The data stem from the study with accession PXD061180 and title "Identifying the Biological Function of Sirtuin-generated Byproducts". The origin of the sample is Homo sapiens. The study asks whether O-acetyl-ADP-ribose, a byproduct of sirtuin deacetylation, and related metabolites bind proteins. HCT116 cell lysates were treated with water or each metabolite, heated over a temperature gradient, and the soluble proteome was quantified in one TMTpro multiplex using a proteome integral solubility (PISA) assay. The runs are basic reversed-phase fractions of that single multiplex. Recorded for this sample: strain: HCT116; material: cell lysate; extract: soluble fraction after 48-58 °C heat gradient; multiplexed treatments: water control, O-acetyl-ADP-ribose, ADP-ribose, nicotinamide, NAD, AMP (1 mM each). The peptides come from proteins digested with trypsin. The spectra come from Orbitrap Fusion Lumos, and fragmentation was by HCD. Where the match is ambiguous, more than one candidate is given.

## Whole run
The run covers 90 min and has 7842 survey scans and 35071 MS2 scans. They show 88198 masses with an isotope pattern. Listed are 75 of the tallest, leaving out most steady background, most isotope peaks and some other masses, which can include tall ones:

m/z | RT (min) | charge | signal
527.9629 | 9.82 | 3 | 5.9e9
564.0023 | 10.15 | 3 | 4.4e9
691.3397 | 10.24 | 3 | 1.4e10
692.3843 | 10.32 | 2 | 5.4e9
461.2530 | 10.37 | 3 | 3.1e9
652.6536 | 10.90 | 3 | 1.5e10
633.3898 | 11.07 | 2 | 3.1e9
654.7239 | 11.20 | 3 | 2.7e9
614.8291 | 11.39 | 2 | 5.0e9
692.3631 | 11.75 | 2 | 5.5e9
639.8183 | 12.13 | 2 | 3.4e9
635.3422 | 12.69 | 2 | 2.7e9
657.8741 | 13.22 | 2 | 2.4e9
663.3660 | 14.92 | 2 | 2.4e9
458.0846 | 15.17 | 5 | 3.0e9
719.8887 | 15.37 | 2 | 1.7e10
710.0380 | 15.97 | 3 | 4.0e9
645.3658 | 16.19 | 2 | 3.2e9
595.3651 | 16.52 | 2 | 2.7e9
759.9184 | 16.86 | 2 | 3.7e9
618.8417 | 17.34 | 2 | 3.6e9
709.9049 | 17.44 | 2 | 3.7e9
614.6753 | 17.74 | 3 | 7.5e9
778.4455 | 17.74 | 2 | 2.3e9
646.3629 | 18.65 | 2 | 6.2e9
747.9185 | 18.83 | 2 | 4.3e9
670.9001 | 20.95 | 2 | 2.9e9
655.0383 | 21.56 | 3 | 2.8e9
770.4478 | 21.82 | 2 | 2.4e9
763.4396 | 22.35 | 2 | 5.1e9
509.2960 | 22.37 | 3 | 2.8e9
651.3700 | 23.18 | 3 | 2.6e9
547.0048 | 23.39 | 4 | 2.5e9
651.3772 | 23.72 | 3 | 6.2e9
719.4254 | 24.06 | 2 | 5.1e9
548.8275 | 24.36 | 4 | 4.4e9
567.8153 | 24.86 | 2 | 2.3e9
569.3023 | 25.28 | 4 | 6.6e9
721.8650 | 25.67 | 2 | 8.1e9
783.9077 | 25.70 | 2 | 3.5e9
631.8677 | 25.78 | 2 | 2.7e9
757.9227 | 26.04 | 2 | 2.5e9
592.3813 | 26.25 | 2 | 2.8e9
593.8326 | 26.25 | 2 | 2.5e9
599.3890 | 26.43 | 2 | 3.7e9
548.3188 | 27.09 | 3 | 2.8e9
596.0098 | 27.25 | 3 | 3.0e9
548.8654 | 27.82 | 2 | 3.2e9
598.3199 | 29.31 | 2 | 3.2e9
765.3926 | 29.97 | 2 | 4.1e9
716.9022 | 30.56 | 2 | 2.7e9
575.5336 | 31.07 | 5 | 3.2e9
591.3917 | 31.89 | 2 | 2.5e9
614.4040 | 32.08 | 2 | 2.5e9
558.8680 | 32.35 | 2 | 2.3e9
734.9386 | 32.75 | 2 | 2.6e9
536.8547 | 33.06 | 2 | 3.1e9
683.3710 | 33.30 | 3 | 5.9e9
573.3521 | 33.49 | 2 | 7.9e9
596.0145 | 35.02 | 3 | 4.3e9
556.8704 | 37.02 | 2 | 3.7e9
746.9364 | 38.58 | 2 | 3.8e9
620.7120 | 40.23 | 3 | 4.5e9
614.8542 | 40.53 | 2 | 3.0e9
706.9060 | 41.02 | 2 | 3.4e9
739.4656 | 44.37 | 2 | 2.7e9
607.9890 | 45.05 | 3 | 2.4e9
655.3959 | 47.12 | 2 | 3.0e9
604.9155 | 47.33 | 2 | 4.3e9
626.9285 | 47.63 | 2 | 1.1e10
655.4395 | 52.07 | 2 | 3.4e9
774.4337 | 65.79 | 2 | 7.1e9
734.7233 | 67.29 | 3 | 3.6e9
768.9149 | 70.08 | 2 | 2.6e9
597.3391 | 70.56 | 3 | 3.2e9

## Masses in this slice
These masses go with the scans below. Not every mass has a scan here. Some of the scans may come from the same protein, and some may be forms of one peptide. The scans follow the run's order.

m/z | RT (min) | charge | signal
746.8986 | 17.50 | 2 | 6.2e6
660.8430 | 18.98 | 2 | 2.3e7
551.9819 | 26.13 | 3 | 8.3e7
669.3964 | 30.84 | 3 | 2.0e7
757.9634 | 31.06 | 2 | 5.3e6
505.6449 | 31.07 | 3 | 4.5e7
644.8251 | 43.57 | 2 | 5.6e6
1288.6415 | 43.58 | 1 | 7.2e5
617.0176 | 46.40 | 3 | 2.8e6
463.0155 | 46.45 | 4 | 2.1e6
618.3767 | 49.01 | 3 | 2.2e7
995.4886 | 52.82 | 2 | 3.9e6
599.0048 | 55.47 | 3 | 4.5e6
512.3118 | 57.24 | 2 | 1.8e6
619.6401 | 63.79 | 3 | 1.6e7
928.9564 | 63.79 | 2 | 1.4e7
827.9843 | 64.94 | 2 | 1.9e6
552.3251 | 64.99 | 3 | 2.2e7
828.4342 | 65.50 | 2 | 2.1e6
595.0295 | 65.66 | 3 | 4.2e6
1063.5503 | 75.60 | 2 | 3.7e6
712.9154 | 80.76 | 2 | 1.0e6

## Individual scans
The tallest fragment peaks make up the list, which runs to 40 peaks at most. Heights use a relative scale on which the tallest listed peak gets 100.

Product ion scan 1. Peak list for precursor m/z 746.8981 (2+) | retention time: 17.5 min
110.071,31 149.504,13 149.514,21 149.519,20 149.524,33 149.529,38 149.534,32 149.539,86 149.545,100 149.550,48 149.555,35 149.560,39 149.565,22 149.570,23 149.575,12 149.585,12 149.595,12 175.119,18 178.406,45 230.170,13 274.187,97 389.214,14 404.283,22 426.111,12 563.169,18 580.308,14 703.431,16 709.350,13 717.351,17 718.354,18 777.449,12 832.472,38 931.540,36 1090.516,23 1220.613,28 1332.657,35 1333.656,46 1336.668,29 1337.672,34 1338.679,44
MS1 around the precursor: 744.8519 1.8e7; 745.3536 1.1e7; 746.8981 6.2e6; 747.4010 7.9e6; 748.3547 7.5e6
Marked peaks: 175.119 is y1 +R, 274.187 is y2 +V, 389.214 is y3 +D, 717.351 is y6 +VND, 404.283 is b1 +[TMTpro]-V
Possible sequences:
1. [TMTpro]-VAVSDVNDDVR, 65%

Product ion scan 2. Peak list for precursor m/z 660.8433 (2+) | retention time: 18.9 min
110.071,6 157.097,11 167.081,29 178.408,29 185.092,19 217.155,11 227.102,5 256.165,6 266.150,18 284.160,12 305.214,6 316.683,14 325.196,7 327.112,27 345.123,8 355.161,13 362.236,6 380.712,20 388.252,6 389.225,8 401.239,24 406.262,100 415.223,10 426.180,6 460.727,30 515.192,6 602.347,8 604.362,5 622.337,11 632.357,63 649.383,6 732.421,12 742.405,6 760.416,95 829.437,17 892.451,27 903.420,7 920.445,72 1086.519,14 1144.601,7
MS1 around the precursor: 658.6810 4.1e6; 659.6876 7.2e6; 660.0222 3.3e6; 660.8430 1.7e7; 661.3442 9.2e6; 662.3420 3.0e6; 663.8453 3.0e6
Marked peaks: 217.155 is y2 +VV, 401.239 is y4 +PS, 406.262 is b1 +[TMTpro]-T, 632.357 is b3 +PE, 760.416 is b4 +Q, 920.445 is b5 +C[Carbamidomethyl], 742.405 is b4-H2O, 903.420 is b5-NH3, 1086.519 is b7-H2O, 604.362 is a3, 732.421 is a4, 892.451 is a5, 157.097 is PS-CO internal, 167.081 is PS-H2O internal, 185.092 is PS internal, 227.102 is PE internal, 266.150 is PSV-H2O internal, 284.160 is PSV internal, 327.112 is C[Carbamidomethyl]PS-H2O internal, 345.123 is C[Carbamidomethyl]PS internal, 355.161 is PEQ internal, 515.192 is PEQC[Carbamidomethyl] internal, 305.214 is cleaved tag
Possible sequences:
1. [TMTpro]-TPEQC[Carbamidomethyl]PSVV, 99%

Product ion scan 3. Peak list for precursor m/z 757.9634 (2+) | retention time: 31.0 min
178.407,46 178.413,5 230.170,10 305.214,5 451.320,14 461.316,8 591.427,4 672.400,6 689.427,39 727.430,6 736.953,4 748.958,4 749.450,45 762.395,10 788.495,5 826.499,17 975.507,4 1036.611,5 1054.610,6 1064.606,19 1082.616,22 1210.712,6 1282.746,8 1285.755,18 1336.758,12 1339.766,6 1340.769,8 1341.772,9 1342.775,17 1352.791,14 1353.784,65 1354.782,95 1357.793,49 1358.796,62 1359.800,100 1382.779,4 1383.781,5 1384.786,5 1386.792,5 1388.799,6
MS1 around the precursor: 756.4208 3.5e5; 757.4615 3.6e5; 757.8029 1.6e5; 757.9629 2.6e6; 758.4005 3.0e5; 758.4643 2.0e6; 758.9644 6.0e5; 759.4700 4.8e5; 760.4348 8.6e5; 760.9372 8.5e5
Marked peaks: 451.320 is y1 +K[TMTpro], 727.430 is y3 +FE, 826.499 is y4 +V, 1054.610 is y6 +LD, 461.316 is b1 +[TMTpro]-R, 689.427 is b3 +LD, 788.495 is b4 +V, 1064.606 is b6 +FE, 672.400 is b3-NH3, 1036.611 is a6, 748.958 is precursor-H2O++, 749.450 is precursor-NH3++, 305.214 is cleaved tag
Possible sequences:
1. [TMTpro]-RLDVFEK[TMTpro], 95%

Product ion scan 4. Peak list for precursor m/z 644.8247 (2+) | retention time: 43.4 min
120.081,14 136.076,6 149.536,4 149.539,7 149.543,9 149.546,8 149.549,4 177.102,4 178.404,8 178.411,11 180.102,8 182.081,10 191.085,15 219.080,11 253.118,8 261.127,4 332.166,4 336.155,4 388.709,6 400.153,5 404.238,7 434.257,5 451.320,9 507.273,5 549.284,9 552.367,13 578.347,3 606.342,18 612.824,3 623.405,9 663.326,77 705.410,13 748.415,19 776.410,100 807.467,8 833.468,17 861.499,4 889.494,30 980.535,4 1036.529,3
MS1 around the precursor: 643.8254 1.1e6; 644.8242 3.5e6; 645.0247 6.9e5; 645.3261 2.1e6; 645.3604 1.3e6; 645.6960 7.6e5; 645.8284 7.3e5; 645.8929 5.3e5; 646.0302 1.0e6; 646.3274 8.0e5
Marked peaks: 182.081 is y1 +Y, 253.118 is y2 +A, 400.153 is y3 +M[Oxidation], 434.257 is b1 +[TMTpro]-E, 549.284 is b2 +D, 663.326 is b3 +N, 776.410 is b4 +L, 889.494 is b5 +L, 1036.529 is b6 +M[Oxidation], 336.155 is y3-CH4SO, 748.415 is a4, 861.499 is a5, 612.824 is precursor-CH4SO++, 191.085 is M[Oxidation]A-CO internal, 219.080 is M[Oxidation]A internal, 261.127 is LM[Oxidation] internal, 332.166 is LM[Oxidation]A internal, 136.076 is imm. Y
Possible sequences:
1. [TMTpro]-EDNLLM[Oxidation]AY, 99%

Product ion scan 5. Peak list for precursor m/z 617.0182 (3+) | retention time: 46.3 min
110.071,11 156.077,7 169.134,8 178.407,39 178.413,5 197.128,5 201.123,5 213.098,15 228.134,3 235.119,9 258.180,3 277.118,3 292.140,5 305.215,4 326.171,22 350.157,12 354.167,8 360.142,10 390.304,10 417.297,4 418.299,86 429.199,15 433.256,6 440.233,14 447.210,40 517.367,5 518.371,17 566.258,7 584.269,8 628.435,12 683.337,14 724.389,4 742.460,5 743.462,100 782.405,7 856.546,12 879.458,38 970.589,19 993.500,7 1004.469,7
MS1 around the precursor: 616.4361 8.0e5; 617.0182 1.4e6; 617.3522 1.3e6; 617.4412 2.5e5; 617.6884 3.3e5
Marked peaks: 156.077 is y1 +H, 213.098 is y2 +G, 350.157 is y3 +H, 447.210 is y4 +P, 584.269 is y5 +H, 683.337 is y6 +V, 782.405 is y7 +V, 879.458 is y8 +P, 440.233 is y8++, 993.500 is y9 +N, 418.299 is b1 +[TMTpro]-L, 628.435 is b3 +PL, 743.462 is b4 +D, 856.546 is b5 +I, 970.589 is b6 +N, 429.199 is y4-H2O, 390.304 is a1, 169.134 is PV-CO internal, 197.128 is PV internal, 228.134 is IN internal, 235.119 is HP internal, 292.140 is PHG internal, 326.171 is PLD internal, 433.256 is PVVH internal, 110.071 is imm. H, 305.215 is cleaved tag
Possible sequences:
1. [TMTpro]-LPLDINPVVHPHGH, 99%

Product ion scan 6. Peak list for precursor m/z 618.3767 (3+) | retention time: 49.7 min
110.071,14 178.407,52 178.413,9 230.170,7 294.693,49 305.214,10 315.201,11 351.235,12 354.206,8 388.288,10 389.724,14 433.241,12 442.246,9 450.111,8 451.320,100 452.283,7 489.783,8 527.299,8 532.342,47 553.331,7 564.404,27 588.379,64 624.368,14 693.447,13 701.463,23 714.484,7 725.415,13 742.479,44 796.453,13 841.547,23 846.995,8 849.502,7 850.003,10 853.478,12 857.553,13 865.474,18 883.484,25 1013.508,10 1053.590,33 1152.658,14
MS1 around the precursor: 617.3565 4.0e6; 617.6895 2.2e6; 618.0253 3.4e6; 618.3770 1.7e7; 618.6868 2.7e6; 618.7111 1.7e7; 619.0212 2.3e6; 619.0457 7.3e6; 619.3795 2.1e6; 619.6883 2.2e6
Marked peaks: 451.320 is y1 +K[TMTpro], 588.379 is y2 +H, 294.693 is y2++, 701.463 is y3 +I, 351.235 is y3++, 857.553 is y5 +GV, 452.283 is b1 +[TMTpro]-F, 553.331 is b2 +T, 624.368 is b3 +A, 725.415 is b4 +T, 796.453 is b5 +A, 883.484 is b6 +S, 1053.590 is b8 +LG, 1152.658 is b9 +V, 865.474 is b6-H2O, 110.071 is imm. H, 305.214 is cleaved tag
Possible sequences:
1. [TMTpro]-FTATASLGVIHK[TMTpro], 99%

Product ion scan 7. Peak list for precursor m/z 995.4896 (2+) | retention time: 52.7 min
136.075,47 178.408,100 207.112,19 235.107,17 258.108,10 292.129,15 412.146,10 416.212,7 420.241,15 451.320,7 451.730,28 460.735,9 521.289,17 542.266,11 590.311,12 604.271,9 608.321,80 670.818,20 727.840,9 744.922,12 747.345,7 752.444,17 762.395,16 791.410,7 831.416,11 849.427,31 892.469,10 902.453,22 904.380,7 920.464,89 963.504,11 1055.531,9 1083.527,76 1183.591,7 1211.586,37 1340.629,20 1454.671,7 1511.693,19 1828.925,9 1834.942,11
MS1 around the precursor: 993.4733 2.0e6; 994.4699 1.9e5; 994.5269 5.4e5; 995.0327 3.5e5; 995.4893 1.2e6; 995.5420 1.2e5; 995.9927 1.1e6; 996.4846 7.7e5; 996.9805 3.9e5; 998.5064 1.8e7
Marked peaks: 420.241 is b1 +[TMTpro]-D, 521.289 is b2 +T, 608.321 is b3 +S, 762.395 is b5 +PG, 849.427 is b6 +S, 920.464 is b7 +A, 1083.527 is b8 +Y, 1211.586 is b9 +Q, 1340.629 is b10 +E, 1454.671 is b12 +GG, 1511.693 is b13 +G, 590.311 is b3-H2O, 831.416 is b6-H2O, 902.453 is b7-H2O, 892.469 is a7, 1055.531 is a8, 1183.591 is a9, 207.112 is AY-CO internal, 235.107 is AY internal, 258.108 is QE internal, 292.129 is YQ internal, 604.271 is PGSAYQ internal, 136.075 is imm. Y
Possible sequences:
1. [TMTpro]-DTSPGSAYQEGGGLYAL, 99%

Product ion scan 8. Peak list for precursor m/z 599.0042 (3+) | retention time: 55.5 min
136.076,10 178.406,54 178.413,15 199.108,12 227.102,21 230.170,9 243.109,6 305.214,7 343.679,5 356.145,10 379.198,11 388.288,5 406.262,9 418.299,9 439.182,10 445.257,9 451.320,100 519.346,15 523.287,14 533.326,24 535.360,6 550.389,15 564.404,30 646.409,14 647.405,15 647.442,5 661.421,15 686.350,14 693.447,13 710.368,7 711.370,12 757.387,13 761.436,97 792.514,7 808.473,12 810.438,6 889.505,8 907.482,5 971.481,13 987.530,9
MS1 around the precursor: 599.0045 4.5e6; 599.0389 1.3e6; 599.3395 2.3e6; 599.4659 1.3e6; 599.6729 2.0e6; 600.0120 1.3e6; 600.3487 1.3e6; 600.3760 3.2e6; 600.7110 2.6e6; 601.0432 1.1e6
Marked peaks: 451.320 is y1 +K[TMTpro], 564.404 is y2 +L, 523.287 is b2 +[TMTpro]-AM[Oxidation], 686.350 is b3 +Y, 757.387 is b4 +A, 971.481 is b6 +VD, 647.442 is y3-CH4SO, 907.482 is b6-CH4SO, 136.076 is imm. Y, 305.214 is cleaved tag
Possible sequences:
1. [TMTpro]-AM[Oxidation]YAVDLM[Oxidation]LK[TMTpro], 99%

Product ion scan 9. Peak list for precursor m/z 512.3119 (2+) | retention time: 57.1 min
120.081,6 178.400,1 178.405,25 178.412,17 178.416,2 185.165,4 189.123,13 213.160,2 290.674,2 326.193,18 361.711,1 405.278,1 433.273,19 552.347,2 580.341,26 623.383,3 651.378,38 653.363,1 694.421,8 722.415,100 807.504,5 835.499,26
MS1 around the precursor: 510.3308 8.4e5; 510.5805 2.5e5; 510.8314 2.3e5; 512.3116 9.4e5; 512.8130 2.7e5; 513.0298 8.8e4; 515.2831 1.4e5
Marked peaks: 189.123 is y2 +VA, 433.273 is b1 +[TMTpro]-Q, 580.341 is b2 +F, 651.378 is b3 +A, 722.415 is b4 +A, 835.499 is b5 +L, 405.278 is a1, 552.347 is a2, 623.383 is a3, 694.421 is a4, 807.504 is a5, 185.165 is LV-CO internal, 213.160 is LV internal, 120.081 is imm. F
Possible sequences:
1. [TMTpro]-QFAALVA, 98%

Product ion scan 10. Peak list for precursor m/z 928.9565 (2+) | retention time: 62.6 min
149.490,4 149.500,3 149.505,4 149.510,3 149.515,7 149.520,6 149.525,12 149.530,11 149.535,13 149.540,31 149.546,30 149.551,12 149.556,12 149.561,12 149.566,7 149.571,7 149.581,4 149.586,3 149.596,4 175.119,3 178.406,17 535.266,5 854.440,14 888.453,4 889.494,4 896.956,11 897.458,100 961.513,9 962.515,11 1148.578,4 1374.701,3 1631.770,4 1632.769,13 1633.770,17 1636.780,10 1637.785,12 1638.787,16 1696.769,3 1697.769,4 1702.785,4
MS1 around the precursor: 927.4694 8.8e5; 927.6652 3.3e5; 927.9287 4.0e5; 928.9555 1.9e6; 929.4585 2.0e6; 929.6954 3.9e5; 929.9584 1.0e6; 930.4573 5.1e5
Marked peaks: 175.119 is y1 +R, 535.266 is y4 +SLC[Carbamidomethyl], 961.513 is y8, 896.956 is precursor-CH4SO++, 962.515 is y8 isotope
Possible sequences:
1. [TMTpro]-M[Oxidation]EEADALIESLC[Carbamidomethyl]R, 90%

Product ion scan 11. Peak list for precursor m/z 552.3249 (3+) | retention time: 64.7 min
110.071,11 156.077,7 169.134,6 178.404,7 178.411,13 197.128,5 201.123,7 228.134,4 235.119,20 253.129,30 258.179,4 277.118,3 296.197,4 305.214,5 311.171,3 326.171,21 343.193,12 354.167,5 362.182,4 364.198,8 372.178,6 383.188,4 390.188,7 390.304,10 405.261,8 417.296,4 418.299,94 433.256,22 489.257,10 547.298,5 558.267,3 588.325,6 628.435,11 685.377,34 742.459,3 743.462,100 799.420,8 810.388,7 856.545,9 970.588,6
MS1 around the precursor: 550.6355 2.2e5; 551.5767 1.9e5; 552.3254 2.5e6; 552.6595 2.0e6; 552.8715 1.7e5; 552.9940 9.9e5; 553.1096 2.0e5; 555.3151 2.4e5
Against scan 5, this peptide measures about 194.08 Da lighter. The peaks in common include scan 5's b1, b3, b4, b5, b6 and y1. Shifted by that mass: that scan's y4 to 253.129 (y2 here), y5 to 390.188 (y3 here), y6 to 489.257 (y4 here), y7 to 588.325 (y5 here), y8 to 685.377 (y6 here).
Marked peaks: 156.077 is y1 +H, 253.129 is y2 +P, 390.188 is y3 +H, 489.257 is y4 +V, 588.325 is y5 +V, 685.377 is y6 +P, 343.193 is y6++, 799.420 is y7 +N, 418.299 is b1 +[TMTpro]-L, 628.435 is b3 +PL, 743.462 is b4 +D, 856.545 is b5 +I, 970.588 is b6 +N, 235.119 is y2-H2O, 372.178 is y3-H2O, 390.304 is a1, 169.134 is PV-CO internal, 197.128 is PV internal, 228.134 is IN internal, 296.197 is PVV internal, 311.171 is NPV internal, 326.171 is PLD internal, 433.256 is PVVH internal, 110.071 is imm. H, 305.214 is cleaved tag
Possible sequences:
1. [TMTpro]-LPLDINPVVHPH, 99%

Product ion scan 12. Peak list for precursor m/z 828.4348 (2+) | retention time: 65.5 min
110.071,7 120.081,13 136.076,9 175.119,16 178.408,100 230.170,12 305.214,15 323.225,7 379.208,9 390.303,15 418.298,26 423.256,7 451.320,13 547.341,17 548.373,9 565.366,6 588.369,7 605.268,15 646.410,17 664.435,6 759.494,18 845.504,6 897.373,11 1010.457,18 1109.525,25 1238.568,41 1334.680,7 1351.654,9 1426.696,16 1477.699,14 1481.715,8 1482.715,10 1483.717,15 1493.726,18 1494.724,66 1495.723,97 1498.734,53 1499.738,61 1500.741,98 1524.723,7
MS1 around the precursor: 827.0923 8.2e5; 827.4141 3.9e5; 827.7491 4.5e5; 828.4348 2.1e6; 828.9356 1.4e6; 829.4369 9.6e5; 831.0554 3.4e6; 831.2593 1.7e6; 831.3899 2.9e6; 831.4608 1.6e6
Marked peaks: 175.119 is y1 +R, 379.208 is y3 +GF, 605.268 is y5 +D[Dehydrated]E, 897.373 is y7 +YE, 1010.457 is y8 +L, 1109.525 is y9 +V, 1238.568 is y10 +E, 418.298 is b1 +[TMTpro]-I, 547.341 is b2 +E, 646.410 is b3 +V, 759.494 is b4 +L, 1334.680 is b9, 390.303 is a1, 120.081 is imm. F, 136.076 is imm. Y, 305.214 is cleaved tag
Possible sequences:
1. [TMTpro]-IEVLYED[Dehydrated]EGFR, 60%
2. [TMTpro]-IEVLYEDE[Dehydrated]GFR, 30%
The peaks do not settle the modification site.

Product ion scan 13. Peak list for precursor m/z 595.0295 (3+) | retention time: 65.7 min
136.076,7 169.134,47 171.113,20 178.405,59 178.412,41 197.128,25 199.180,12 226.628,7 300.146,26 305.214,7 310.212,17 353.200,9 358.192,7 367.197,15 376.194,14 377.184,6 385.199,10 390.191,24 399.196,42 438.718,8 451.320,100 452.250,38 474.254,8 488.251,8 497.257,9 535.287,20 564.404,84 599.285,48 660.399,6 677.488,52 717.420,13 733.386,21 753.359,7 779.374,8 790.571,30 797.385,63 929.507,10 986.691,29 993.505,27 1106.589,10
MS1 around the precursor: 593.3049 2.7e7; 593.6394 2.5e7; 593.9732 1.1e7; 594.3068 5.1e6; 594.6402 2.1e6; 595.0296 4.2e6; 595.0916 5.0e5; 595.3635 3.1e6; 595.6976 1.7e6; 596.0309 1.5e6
Marked peaks: 451.320 is y1 +K[TMTpro], 564.404 is y2 +L, 677.488 is y3 +L, 790.571 is y4 +I, 986.691 is y6 +PV, 452.250 is b1 +[TMTpro]-M[Oxidation], 599.285 is b2 +M[Oxidation], 797.385 is b4 +PT, 993.505 is b6 +PV, 1106.589 is b7 +I, 535.287 is b2-CH4SO, 733.386 is b4-CH4SO, 779.374 is b4-H2O, 929.507 is b6-CH4SO, 169.134 is PV-CO internal, 197.128 is PV internal, 310.212 is PVI internal, 305.214 is cleaved tag
Possible sequences:
1. [TMTpro]-M[Oxidation]M[Oxidation]PTPVILLK[TMTpro], 99%

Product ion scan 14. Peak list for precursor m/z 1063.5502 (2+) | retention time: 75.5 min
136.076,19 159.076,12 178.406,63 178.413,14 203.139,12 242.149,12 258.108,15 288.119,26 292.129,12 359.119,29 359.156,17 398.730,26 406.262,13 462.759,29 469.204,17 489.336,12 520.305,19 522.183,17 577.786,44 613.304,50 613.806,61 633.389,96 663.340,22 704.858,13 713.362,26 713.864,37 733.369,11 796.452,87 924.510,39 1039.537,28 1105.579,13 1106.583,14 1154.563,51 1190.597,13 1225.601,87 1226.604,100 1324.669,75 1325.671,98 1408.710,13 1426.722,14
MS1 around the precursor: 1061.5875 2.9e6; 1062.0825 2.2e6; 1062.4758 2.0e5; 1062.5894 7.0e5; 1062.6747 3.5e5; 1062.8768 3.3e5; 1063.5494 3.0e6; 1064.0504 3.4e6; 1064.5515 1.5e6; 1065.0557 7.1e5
Marked peaks: 203.139 is y2 +AL, 406.262 is b1 +[TMTpro]-T, 520.305 is b2 +N, 633.389 is b3 +L, 796.452 is b4 +Y, 924.510 is b5 +Q, 1039.537 is b6 +D, 1154.563 is b7 +D, 1225.601 is b8 +A, 1324.669 is b9 +V, 242.149 is AGL internal, 258.108 is GEA internal, 288.119 is TGE internal, 359.119 is QDD internal, 359.156 is TGEA internal, 522.183 is YQDD internal, 136.076 is imm. Y, 1226.604 is b8 isotope, 1325.671 is b9 isotope
Possible sequences:
1. [TMTpro]-TNLYQDDAVTGEAAGLAL, 99%

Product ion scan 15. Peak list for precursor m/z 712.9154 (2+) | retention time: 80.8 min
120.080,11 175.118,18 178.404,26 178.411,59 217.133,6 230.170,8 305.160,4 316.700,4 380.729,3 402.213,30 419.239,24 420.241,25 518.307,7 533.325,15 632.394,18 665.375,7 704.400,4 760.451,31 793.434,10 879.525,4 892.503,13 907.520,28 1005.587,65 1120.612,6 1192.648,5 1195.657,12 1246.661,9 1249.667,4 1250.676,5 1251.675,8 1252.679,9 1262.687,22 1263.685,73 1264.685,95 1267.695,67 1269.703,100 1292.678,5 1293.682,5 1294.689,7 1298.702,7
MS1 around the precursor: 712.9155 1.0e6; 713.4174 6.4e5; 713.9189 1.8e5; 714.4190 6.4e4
Marked peaks: 175.118 is y1 +R, 419.239 is y3 +PF, 518.307 is y4 +V, 665.375 is y5 +F, 793.434 is y6 +Q, 892.503 is y7 +V, 1005.587 is y8 +I, 420.241 is b1 +[TMTpro]-D, 533.325 is b2 +I, 632.394 is b3 +V, 760.451 is b4 +Q, 907.520 is b5 +F, 305.160 is y2-NH3, 402.213 is y3-NH3, 879.525 is a5, 704.400 is precursor-NH3++, 120.080 is imm. F
Possible sequences:
1. [TMTpro]-DIVQFVPFR, 99%

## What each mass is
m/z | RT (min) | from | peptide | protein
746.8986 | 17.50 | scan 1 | [TMTpro]-VAVSDVNDDVR (uncertain) | PSMD1, if the peptide is right
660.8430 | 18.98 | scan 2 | [TMTpro]-TPEQC[Carbamidomethyl]PSVV | PSMD1
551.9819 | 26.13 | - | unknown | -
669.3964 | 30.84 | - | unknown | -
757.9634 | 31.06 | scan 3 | [TMTpro]-RLDVFEK[TMTpro] | PSMD1
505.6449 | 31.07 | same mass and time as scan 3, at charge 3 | [TMTpro]-RLDVFEK[TMTpro] | PSMD1
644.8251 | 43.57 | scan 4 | [TMTpro]-EDNLLM[Oxidation]AY | PSMD1
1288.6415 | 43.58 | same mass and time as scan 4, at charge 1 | [TMTpro]-EDNLLM[Oxidation]AY | PSMD1
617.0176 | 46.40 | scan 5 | [TMTpro]-LPLDINPVVHPHGH | TTLL12
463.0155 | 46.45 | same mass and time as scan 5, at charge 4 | [TMTpro]-LPLDINPVVHPHGH | TTLL12
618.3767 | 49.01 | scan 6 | [TMTpro]-FTATASLGVIHK[TMTpro] | PSMD1
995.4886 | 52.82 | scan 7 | [TMTpro]-DTSPGSAYQEGGGLYAL | PSMD1
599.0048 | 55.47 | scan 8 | [TMTpro]-AM[Oxidation]YAVDLM[Oxidation]LK[TMTpro] | TTLL12
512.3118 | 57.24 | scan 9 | [TMTpro]-QFAALVA | PSMD1
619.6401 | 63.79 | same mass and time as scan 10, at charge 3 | [TMTpro]-M[Oxidation]EEADALIESLC[Carbamidomethyl]R | PSMD1
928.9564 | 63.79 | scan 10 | [TMTpro]-M[Oxidation]EEADALIESLC[Carbamidomethyl]R | PSMD1
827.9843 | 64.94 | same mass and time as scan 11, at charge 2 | [TMTpro]-LPLDINPVVHPH | TTLL12
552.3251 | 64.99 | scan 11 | [TMTpro]-LPLDINPVVHPH | TTLL12
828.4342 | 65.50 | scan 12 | [TMTpro]-IEVLYED[Dehydrated]EGFR (site uncertain) | PSMD1
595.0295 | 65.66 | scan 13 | [TMTpro]-M[Oxidation]M[Oxidation]PTPVILLK[TMTpro] | CCT7
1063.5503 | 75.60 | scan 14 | [TMTpro]-TNLYQDDAVTGEAAGLAL | PSMD1
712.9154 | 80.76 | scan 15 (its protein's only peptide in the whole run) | [TMTpro]-DIVQFVPFR | CPNE3 (or a close relative) (rests on one peptide)

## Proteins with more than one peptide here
- Scans 2, 3, 4, 6, 7, 9, 10, 12 and 14: 9 peptides of 26S proteasome non-ATPase regulatory subunit 1 (PSMD1, Q99460). These scans cover residues 45-55, 58-64, 159-165, 239-246, 402-413, 430-446, 499-516, 560-572 and 629-637 of its 953 residues. Scan 1 may belong here too.
- Scans 5, 8 and 11: 3 peptides of Tubulin--tyrosine ligase-like protein 12 (TTLL12, Q14166). These scans cover residues 290-303 and 579-588 of its 644 residues.